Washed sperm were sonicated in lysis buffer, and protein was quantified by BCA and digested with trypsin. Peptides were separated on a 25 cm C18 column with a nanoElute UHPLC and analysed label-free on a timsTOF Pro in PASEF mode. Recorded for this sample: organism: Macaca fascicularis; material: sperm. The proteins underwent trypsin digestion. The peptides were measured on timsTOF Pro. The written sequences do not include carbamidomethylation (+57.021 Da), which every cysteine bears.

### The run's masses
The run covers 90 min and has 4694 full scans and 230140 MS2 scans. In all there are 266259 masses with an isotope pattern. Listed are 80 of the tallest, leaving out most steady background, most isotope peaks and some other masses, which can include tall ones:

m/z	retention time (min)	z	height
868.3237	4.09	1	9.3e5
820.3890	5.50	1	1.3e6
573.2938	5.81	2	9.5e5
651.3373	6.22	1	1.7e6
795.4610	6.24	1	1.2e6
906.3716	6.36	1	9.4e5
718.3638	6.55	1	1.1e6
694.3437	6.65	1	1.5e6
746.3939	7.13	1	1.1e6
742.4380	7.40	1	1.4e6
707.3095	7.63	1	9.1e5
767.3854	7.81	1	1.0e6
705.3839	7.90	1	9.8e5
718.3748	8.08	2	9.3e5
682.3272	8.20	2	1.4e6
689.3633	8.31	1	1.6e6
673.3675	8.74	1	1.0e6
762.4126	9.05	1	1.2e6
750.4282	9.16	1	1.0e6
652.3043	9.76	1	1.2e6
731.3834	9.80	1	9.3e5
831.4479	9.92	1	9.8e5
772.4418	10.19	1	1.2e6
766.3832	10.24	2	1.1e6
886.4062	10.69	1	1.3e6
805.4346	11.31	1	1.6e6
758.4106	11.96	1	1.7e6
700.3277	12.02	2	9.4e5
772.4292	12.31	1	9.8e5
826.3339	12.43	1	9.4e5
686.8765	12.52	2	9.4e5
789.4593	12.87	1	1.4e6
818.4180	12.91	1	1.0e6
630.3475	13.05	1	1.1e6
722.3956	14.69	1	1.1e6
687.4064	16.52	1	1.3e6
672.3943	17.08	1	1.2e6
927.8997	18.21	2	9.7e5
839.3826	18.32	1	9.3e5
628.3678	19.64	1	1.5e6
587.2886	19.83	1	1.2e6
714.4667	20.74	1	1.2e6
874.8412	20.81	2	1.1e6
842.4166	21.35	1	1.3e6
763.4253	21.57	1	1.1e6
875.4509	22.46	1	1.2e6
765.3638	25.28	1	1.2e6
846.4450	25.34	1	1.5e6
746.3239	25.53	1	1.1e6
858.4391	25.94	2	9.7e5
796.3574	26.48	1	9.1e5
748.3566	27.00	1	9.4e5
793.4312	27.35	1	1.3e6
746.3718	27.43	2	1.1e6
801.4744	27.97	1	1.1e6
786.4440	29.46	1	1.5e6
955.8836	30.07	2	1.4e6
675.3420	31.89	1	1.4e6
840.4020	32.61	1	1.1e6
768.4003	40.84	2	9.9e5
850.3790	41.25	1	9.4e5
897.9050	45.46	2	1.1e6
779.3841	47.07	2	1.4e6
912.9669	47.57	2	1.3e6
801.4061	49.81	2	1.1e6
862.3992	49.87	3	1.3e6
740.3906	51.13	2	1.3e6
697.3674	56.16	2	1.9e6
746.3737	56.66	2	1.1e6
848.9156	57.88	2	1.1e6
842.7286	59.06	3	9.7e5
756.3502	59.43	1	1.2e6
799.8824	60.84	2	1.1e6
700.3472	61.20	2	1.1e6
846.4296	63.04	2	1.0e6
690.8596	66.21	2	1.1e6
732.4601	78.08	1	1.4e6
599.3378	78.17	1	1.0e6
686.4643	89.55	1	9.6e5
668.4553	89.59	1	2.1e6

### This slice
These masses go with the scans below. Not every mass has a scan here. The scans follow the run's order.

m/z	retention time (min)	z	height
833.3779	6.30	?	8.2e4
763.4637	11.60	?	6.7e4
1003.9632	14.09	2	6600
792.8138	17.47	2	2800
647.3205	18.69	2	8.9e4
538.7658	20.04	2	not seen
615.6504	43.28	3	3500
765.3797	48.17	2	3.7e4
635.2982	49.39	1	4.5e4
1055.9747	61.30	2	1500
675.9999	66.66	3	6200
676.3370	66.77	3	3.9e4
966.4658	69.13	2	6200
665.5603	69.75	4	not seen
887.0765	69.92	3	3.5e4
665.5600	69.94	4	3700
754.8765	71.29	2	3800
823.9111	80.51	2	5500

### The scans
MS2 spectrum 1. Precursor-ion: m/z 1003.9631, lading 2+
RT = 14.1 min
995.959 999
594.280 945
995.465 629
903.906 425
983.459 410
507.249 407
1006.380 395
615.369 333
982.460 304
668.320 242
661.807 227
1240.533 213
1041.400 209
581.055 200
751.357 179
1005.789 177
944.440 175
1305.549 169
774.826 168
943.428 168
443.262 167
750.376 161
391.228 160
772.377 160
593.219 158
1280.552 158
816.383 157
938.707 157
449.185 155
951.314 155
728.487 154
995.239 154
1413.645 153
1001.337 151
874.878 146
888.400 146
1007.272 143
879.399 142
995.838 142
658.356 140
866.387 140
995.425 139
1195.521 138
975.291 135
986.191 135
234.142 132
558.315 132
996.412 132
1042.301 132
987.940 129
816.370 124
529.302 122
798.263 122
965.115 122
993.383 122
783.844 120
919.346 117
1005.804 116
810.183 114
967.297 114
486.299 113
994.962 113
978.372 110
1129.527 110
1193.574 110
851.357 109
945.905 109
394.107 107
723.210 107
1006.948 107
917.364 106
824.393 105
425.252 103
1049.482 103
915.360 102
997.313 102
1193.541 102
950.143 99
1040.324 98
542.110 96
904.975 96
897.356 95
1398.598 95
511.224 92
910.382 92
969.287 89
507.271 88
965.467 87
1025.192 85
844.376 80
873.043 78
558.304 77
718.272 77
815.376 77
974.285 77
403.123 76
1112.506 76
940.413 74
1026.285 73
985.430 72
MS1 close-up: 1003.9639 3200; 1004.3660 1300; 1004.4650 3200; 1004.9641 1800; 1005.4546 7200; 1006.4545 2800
Ions assigned: y2 234.142, b4-18 425.252, b4 443.262, y4 507.249, y5 594.280, b6-18 668.320, y7 750.376, b7 815.376, y8 879.399, y16(2+) 903.906, b8 943.428, b8 M+1 944.440, y17-17(2+) 945.905, b9-18 982.460, parent-18(2+) 994.962, parent-17(2+) 995.465, parent-17(2+) M+1 995.959, b11-17 1240.533, b13 1413.645
Sequence: VTAK[Carbamyl]NEEQGQEGVSCLSK
How sure: speculative, 30%

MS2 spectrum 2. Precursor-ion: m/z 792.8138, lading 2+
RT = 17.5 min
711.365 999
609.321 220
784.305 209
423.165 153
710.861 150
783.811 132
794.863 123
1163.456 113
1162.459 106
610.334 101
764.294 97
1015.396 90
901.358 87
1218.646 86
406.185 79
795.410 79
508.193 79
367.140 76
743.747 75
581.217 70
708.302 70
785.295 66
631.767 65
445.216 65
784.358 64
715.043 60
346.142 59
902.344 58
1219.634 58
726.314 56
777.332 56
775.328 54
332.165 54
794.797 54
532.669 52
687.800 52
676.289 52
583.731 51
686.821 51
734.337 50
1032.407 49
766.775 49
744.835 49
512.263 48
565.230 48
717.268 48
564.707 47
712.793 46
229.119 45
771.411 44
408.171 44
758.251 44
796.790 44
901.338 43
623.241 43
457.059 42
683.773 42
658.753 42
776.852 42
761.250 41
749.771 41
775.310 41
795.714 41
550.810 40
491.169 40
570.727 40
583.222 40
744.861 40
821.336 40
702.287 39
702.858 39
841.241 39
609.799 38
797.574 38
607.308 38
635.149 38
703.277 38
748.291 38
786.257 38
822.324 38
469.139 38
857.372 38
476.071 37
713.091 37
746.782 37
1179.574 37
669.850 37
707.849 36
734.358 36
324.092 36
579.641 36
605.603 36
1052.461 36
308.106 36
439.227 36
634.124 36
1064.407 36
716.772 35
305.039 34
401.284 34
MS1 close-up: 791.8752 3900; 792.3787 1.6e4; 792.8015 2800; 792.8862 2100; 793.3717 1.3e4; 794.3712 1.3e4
Ions assigned: y3 406.185, b3 423.165, y8(2+) 508.193, b9-18(2+) 581.217, y11-18(2+) 702.287, y6 764.294, parent-18(2+) 783.811, parent-17(2+) 784.305, b6 821.336, y7 901.358, y8 1015.396, b8 1064.407, y9 1162.459, y9 M+1 1163.456
Sequence: YCVFNHNEDACR
How sure: fair, 70%

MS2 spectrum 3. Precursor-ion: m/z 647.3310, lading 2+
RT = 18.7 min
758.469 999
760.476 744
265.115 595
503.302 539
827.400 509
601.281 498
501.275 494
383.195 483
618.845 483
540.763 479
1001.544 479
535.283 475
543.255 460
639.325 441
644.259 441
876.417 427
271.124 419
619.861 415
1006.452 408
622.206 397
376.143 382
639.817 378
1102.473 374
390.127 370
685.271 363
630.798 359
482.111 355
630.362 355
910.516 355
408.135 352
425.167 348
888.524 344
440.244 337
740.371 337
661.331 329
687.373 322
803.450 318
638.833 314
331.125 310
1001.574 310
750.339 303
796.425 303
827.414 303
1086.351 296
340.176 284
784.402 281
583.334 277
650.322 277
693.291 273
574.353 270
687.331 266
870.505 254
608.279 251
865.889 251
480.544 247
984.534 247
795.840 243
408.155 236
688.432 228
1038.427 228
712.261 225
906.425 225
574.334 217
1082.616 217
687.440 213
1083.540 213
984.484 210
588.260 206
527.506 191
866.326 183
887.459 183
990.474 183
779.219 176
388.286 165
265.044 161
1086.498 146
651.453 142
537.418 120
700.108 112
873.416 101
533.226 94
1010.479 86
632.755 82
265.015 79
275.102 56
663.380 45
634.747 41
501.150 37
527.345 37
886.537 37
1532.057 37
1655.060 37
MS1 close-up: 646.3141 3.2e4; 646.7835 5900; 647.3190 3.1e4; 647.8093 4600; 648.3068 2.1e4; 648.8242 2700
Ions assigned: a2 265.115, b2-18 275.102, y3 388.286, b3-18 390.127, b3 408.135, y5 574.353, parent-17(2+) 638.833, y6 687.440, y7 758.469, y8 886.537, y9-17 984.534, y9 1001.574
Sequence: EYDQALADLKK
How sure: good, 90%

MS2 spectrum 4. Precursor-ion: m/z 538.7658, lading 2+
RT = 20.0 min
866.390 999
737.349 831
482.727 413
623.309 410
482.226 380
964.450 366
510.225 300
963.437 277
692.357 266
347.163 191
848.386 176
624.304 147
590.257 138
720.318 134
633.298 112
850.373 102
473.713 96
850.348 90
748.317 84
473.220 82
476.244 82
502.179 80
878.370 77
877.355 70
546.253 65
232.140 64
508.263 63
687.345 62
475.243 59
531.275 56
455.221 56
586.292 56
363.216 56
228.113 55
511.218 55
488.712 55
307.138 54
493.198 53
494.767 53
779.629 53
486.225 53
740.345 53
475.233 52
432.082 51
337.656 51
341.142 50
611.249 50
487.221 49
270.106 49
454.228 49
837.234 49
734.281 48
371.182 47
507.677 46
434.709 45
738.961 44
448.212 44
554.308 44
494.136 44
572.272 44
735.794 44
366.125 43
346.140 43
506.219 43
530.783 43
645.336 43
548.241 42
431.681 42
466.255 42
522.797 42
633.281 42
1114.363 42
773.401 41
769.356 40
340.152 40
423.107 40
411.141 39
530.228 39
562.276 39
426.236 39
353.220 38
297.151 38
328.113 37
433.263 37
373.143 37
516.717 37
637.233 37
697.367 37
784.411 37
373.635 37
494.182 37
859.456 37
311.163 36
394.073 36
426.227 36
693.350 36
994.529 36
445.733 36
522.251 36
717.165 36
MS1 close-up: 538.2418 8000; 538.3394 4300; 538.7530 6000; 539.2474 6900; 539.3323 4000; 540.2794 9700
Ions assigned: y2 232.140, PEN internal 341.142, y3 347.163, a4 426.227, b4 454.228, y8-18(2+) 473.220, y8-17(2+) 473.713, y8(2+) 482.226, y8(2+) M+1 482.727, y4-17 493.198, NLYN[Deamidated] internal 506.219, y4 510.225, y5 623.309, y6-17 720.318, y6 737.349, y7-18 848.386, y7 866.390, y8 963.437
Sequence: LPENLYN[Deamidated]GR
How sure: firm, 98%

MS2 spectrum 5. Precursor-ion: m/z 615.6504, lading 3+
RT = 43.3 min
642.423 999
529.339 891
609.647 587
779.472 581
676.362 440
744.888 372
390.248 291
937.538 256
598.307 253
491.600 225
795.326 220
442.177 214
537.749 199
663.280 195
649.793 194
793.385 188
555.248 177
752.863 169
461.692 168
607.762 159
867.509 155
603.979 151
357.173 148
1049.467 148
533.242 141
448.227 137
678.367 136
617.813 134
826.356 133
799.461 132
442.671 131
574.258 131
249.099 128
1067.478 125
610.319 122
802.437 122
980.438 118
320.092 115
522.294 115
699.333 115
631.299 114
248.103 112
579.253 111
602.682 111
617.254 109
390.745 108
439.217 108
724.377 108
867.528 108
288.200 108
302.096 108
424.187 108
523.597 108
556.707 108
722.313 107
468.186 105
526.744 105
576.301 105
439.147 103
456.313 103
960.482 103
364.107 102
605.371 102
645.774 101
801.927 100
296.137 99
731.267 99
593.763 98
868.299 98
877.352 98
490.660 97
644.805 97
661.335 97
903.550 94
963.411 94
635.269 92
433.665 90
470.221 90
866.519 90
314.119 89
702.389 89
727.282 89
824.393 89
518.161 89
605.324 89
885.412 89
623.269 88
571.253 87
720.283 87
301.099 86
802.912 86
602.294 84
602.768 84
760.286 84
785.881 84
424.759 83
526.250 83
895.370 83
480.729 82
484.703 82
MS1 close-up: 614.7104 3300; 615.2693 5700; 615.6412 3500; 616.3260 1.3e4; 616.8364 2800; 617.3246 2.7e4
Ions assigned: y2 288.200, GED internal 302.096, b3 357.173, y6(2+) 390.248, y7-18(2+) 424.759, y4 529.339, b5-18 533.242, b11-17(2+) 593.763, parent-18(3+) 609.647, y5 642.423, b12-18(2+) 649.793, b6-17 663.280, y12(2+) 676.362, y13(2+) 744.888, y6 779.472, y14-17(2+) 793.385, b7 795.326, y14(2+) 801.927, y7 866.519, y8 937.538, b10-17 1049.467
Sequence: EINHGEDLASHLLQLR
How sure: firm, 99%

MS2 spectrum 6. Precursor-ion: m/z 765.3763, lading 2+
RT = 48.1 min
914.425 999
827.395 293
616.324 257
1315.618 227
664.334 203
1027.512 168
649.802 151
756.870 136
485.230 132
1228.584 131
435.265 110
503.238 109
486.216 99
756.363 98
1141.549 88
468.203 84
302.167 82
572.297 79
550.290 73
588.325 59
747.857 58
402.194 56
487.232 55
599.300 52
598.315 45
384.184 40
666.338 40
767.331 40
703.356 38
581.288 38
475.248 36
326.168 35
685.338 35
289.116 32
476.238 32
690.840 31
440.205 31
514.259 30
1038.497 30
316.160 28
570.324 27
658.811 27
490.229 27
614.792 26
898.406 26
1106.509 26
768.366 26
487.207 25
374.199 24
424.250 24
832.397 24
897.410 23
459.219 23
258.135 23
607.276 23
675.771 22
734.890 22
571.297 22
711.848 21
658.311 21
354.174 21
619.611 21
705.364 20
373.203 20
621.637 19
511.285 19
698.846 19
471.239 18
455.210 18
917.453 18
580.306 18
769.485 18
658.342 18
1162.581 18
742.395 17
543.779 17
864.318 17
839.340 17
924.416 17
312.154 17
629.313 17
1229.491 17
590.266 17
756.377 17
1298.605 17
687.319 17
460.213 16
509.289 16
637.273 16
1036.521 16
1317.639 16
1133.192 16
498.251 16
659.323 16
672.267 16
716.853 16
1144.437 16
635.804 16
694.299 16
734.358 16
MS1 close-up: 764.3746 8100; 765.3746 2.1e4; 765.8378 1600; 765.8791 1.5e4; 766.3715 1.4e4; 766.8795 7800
Ions assigned: b3 302.167, LSSN internal 402.194, y3 435.265, a5 475.248, b5-18 485.230, b5-17 486.216, b5 503.238, y8(2+) 514.259, y4 550.290, a6 588.325, b6-18 598.315, b6-17 599.300, y10(2+) 614.792, b6 616.324, y11-17(2+) 649.802, y11(2+) 658.311, y11(2+) M+1 658.811, y5 664.334, b7-18 685.338, b7 703.356, parent-18(2+) 756.377, parent-17(2+) 756.870, y6 827.395, y7-17 897.410, y7-17 M+1 898.406, y7 914.425, y8 1027.512, y9 1141.549, y10 1228.584, y11-17 1298.605, y11 1315.618
Sequence: TLSSNISYNDFLR
How sure: firm, 99%

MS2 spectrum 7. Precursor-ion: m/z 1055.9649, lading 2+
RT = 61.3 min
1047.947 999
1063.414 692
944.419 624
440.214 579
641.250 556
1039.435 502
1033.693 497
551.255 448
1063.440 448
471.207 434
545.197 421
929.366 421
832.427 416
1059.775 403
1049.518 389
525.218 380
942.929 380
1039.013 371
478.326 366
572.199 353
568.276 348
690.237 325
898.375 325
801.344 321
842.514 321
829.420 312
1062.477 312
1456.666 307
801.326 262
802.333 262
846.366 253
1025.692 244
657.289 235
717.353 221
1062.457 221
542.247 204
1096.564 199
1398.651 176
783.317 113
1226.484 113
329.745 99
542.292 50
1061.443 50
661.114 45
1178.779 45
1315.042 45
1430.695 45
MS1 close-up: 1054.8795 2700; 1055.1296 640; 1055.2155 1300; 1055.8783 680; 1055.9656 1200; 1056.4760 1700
Ions assigned: b5 542.247, y5-17 551.255, y5 568.276, b6 657.289, b8-18 783.317, b8 801.344, b10 1063.440, b11 1226.484
Sequence: INENADGSFDYGLFQINGH
How sure: fair, 70%

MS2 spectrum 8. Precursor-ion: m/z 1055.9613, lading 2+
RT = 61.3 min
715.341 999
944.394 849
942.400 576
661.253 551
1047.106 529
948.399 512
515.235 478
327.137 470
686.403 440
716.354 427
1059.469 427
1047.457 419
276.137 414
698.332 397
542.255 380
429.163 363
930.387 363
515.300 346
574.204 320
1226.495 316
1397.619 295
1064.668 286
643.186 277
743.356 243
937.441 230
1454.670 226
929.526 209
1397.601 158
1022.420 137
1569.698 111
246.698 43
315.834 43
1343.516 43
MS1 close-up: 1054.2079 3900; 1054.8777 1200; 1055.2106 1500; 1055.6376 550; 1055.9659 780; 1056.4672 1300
Ions assigned: y3 327.137, b5 542.255, y6-17 698.332, y6 715.341, b9-18 930.387, y17(2+) 942.400, b9 948.399, parent-17(2+) 1047.457, b11 1226.495, y12 1397.619, y13 1454.670, y14 1569.698
Sequence: INENADGSFDYGLFQINGH
How sure: fair, 75%

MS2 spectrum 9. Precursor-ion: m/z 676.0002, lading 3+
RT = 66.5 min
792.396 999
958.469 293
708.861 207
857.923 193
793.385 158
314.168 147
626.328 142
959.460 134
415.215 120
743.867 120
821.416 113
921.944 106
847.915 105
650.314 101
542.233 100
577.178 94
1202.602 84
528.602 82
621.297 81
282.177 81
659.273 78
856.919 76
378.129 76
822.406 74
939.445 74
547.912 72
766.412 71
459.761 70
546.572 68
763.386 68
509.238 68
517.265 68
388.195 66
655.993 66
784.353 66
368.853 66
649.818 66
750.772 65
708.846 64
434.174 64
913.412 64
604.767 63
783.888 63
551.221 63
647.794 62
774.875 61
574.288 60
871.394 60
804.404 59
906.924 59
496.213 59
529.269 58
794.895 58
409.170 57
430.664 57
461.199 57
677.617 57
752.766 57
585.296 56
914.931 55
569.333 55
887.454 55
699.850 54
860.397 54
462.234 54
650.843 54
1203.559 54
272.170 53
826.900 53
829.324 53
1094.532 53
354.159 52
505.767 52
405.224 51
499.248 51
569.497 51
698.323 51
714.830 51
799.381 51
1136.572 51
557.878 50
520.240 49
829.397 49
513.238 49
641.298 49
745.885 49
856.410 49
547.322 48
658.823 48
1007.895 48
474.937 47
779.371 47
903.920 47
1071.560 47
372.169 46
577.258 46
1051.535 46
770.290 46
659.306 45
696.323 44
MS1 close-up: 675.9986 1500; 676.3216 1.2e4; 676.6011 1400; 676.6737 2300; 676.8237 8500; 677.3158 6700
Ions assigned: b3 314.168, y3-17 388.195, y3 405.224, y4 520.240, y5 621.297, PAVNML internal 626.328, y11-18(2+) 649.818, y11-17(2+) 650.314, y11(2+) 658.823, y12-17(2+) 699.850, y13(2+) 743.867, y14-17(2+) 783.888, y14(2+) 792.396, y7 821.416, y15-18(2+) 847.915, y15(2+) 856.919, y8 958.469, y9 1071.560, y10 1202.602
Sequence: ALEEPAVNMLHTVTDMVR
How sure: firm, 99%

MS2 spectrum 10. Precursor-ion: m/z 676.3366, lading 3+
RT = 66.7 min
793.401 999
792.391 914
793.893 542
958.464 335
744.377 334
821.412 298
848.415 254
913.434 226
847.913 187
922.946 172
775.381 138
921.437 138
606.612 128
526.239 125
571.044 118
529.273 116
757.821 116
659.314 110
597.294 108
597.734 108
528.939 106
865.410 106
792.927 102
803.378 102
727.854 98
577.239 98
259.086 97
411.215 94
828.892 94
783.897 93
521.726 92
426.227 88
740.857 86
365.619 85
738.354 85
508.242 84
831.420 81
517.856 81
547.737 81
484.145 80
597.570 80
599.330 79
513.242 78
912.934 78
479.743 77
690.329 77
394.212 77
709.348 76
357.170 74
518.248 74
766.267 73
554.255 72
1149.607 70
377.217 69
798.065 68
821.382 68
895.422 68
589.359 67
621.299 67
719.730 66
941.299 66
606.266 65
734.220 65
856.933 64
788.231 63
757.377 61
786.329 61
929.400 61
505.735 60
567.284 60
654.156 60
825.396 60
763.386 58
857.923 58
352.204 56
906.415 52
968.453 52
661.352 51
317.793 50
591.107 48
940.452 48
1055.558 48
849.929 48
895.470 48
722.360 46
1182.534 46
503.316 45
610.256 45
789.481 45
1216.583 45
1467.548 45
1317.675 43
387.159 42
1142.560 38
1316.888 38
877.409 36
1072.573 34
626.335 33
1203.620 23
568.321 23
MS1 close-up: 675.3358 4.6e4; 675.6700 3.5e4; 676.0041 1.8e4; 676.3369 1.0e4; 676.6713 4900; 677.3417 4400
Ions assigned: y7(2+) 411.215, y8(2+) 479.743, PAVNM internal 513.242, y5 621.299, y14-17(2+) 783.897, y14(2+) 792.391, y7 821.412, y15-18(2+) 847.913, y15-17(2+) 848.415, y15(2+) 856.933, y16-17(2+) 912.934, y16-17(2+) M+1 913.434, y16(2+) 921.437, y8-18 940.452, y8 958.464
Sequence: ALEEPAVNMLHTVTDMVR via the M+1 peak
How sure: fair, 70%

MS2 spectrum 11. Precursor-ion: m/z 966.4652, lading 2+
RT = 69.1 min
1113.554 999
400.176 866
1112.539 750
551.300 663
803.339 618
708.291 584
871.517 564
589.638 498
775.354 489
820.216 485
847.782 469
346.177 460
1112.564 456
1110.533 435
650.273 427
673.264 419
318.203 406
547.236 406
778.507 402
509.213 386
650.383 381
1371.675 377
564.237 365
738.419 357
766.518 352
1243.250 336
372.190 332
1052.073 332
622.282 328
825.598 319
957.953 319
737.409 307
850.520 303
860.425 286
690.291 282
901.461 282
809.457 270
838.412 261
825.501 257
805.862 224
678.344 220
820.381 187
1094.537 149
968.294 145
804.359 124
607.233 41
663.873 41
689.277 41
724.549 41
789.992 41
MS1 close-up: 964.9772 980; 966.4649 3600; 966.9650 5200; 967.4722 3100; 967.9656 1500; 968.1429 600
Ions assigned: b4 400.176, a6 622.282, b6 650.273, y6 650.383, b7-18 689.277, y7 737.409, b8-17 803.339, b8 820.381, parent-17(2+) 957.953, y10-18 1094.537, y10 1112.564
Sequence: DGNIYSGLPDYSVSFLGK
How sure: good, 90%

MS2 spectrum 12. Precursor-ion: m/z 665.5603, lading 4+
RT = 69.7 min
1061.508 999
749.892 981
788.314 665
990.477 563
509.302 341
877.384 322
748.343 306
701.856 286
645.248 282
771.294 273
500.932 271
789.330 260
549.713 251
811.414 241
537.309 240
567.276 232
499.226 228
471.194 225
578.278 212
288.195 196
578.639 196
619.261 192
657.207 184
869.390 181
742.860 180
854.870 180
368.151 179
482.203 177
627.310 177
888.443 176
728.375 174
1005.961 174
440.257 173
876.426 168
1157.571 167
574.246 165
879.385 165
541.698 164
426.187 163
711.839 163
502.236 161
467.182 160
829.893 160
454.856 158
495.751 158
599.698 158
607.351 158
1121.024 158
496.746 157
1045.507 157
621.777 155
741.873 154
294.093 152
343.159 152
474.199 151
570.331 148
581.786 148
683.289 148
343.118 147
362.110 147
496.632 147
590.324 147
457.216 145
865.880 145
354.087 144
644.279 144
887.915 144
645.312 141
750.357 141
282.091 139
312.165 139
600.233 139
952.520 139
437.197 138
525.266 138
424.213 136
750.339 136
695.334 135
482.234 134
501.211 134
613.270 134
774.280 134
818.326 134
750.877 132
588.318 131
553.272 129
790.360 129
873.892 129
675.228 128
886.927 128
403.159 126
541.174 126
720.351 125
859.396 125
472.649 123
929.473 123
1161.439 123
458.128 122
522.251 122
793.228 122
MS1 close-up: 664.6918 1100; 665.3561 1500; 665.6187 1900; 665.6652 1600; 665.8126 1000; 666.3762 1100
Ions assigned: NEV internal 343.159, b3 403.159, VNCP internal 471.194, b4 474.199, y7(2+) 495.751, CPLQ internal 499.226, PLQVA internal 509.302, y8-18(2+) 522.251, y4 588.318, y5 748.343, y12(2+) 749.892, b7-17 771.294, b7 788.314, y13(2+) 829.893, y6-18 859.396, b8-18 869.390, y6 877.384, y14(2+) 886.927, y7 990.477, y8 1061.508, b10 1161.439
Sequence: LECAANEVNCPLQVALECLYHR
How sure: good, 90%

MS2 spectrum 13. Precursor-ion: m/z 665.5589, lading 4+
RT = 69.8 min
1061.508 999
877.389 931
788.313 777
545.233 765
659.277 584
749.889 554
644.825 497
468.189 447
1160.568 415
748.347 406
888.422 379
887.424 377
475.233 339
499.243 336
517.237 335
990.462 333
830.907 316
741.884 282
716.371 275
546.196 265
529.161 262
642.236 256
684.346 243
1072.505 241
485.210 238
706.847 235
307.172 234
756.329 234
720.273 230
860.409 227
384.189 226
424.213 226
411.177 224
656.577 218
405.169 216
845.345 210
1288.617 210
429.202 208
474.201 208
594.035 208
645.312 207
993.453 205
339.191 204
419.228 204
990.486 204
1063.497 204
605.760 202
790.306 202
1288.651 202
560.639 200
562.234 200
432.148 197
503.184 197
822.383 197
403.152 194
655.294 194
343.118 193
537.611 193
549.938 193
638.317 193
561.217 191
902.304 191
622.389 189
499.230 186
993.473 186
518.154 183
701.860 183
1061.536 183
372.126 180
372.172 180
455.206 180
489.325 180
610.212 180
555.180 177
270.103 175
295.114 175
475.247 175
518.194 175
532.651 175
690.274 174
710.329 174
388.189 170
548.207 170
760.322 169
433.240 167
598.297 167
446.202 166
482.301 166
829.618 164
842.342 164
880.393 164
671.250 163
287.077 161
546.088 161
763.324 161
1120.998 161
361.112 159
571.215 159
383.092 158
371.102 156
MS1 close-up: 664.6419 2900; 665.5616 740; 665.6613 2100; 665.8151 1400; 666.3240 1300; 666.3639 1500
Same precursor as scan 12 and at about the same time. Recurring here: that scan's b4, b7, y5, y6, y7, y8 and y12(2+).
Ions assigned: ECA internal 361.112, ECAA internal 432.148, a4 446.202, b4 474.201, y3 475.247, NCPL internal 485.210, CPLQ internal 499.230, a5 517.237, b5 545.233, PLQVAL internal 622.389, y10(2+) 644.825, b6 659.277, y5 748.347, y12(2+) 749.889, a7 760.322, b7 788.313, y6 877.389, y7 990.486, y8 1061.508, y9 1160.568, y10 1288.651
Sequence: LECAANEVNCPLQVALECLYHR
How sure: firm, 99%

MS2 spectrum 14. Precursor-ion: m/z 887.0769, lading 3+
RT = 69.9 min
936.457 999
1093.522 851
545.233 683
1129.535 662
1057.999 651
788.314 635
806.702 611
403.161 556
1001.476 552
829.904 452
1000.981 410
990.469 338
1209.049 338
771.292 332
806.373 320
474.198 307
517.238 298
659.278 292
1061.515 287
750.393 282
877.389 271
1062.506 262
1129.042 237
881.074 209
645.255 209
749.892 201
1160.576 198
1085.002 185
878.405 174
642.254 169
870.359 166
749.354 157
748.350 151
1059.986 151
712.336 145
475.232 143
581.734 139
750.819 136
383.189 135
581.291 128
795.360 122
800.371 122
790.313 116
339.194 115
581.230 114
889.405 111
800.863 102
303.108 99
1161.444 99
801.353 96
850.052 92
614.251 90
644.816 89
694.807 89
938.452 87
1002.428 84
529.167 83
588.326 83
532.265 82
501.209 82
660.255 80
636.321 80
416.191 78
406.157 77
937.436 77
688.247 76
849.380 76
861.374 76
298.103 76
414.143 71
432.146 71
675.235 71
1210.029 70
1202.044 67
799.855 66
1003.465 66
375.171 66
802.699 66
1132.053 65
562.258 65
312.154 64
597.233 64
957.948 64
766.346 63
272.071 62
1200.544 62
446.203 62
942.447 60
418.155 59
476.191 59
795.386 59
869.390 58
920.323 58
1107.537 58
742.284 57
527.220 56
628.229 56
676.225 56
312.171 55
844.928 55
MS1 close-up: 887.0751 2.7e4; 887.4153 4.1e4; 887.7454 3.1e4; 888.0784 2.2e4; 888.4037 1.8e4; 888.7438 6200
Same neutral mass as scan 13, in a different charge state and at about the same time. Recurring here: that scan's b7, y5, y6, y7, y8, y9, y10(2+) and y12(2+).
Ions assigned: CAA internal 303.108, y2 312.171, a3 375.171, b3 403.161, a4 446.203, b4 474.198, y3 475.232, a5 517.238, b5-18 527.220, b5 545.233, y4 588.326, b6-17 642.254, y10(2+) 644.816, b6 659.278, y5 748.350, y12(2+) 749.892, y12(2+) M+1 750.393, b7-17 771.292, b7 788.314, y20(3+) 806.373, y20(3+) M+1 806.702, y13(2+) 829.904, y21(3+) 849.380, b8-17 870.359, y6 877.389, y14-17(2+) 878.405, parent-18(3+) 881.074, y15(2+) 936.457, y7 990.469, y16(2+) 1000.981, y16(2+) M+1 1001.476, y17(2+) 1057.999, y8 1061.515, y18-17(2+) 1085.002, y18(2+) 1093.522, y19(2+) 1129.042, y9 1160.576, b10 1161.444, y20-17(2+) 1200.544, y20(2+) 1209.049
Sequence: LECAANEVNCPLQVALECLYHR
How sure: firm, 99%

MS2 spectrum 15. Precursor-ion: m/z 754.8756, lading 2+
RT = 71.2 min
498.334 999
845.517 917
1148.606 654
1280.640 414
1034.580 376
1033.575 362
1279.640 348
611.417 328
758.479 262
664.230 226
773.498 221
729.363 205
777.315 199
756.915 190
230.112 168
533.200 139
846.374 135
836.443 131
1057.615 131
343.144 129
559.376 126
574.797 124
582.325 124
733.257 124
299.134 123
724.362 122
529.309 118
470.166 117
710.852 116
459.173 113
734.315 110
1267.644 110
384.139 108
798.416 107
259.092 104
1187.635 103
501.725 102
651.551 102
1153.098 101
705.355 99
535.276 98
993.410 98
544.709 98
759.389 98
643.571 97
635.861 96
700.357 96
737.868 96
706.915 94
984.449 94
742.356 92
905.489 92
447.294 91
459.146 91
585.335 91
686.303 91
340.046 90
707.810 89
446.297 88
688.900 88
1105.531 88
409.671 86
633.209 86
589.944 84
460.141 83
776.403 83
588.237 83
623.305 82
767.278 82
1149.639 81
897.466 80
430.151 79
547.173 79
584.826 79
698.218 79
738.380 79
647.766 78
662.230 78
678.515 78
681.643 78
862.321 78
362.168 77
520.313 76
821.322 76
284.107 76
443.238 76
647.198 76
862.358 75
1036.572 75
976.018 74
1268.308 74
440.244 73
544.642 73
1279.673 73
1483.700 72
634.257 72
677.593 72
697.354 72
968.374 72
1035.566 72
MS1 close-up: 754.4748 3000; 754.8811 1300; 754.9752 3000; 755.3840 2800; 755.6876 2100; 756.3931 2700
Ions assigned: b2 230.112, b3-18 343.144, b4-17 459.146, y4 498.334, b5 533.200, y10(2+) 574.797, y5 611.417, b6-17 647.198, b6 664.230, b7-18 733.257, y6 758.479, y7 845.517, b9-18 993.410, y9 1033.575, y9 M+1 1034.580, y10 1148.606, y11 1279.640, y11 M+1 1280.640
Sequence: TQMDGMSFLPILR
How sure: firm, 99%

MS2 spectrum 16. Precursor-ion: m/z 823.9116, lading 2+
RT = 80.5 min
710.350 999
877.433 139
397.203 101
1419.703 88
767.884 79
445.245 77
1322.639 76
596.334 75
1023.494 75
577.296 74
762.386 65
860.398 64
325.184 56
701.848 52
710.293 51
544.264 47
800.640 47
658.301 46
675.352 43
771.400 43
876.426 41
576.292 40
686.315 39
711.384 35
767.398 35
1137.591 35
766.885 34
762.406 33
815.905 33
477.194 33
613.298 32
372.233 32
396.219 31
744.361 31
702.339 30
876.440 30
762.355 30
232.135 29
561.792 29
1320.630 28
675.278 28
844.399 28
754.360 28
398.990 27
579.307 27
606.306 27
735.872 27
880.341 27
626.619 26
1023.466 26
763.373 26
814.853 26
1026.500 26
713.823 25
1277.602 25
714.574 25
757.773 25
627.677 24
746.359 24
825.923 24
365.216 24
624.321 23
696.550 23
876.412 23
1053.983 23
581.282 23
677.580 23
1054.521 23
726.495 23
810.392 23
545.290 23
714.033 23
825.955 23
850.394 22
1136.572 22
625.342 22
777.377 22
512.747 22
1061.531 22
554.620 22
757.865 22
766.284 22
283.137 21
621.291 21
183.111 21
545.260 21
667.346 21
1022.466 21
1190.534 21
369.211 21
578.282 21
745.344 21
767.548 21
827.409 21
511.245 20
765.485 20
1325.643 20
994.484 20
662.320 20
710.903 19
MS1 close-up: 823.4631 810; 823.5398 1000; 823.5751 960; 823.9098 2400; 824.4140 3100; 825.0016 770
Ions assigned: y2 232.135, b3 325.184, b4 396.219, LPAD internal 397.203, y4 445.245, b5 511.245, y5 576.292, a6 596.334, b6 624.321, y6 675.352, y13(2+) 710.350, b7-17 754.360, y7 762.386, y14(2+) 766.885, b7 771.400, y8 876.426, y9 1023.494, b10-17 1054.521, y10 1136.572, y12 1322.639, y13 1419.703
Sequence: NLPADLFNSVMNVGR
How sure: firm, 99%

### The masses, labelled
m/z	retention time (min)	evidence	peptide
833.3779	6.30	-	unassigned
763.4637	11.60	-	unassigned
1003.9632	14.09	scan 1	VTAK[Carbamyl]NEEQGQEGVSCLSK (only a guess)
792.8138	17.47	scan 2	YCVFNHNEDACR (uncertain)
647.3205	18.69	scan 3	EYDQALADLKK
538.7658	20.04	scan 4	LPENLYN[Deamidated]GR
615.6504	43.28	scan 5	EINHGEDLASHLLQLR
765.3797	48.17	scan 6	TLSSNISYNDFLR
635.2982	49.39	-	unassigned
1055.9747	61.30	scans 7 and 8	INENADGSFDYGLFQINGH (uncertain)
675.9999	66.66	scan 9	ALEEPAVNMLHTVTDMVR
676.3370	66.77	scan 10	ALEEPAVNMLHTVTDMVR via the M+1 peak (uncertain)
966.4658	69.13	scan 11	DGNIYSGLPDYSVSFLGK
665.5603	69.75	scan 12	LECAANEVNCPLQVALECLYHR
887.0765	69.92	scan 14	LECAANEVNCPLQVALECLYHR
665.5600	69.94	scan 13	LECAANEVNCPLQVALECLYHR
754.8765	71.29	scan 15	TQMDGMSFLPILR
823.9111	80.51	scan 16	NLPADLFNSVMNVGR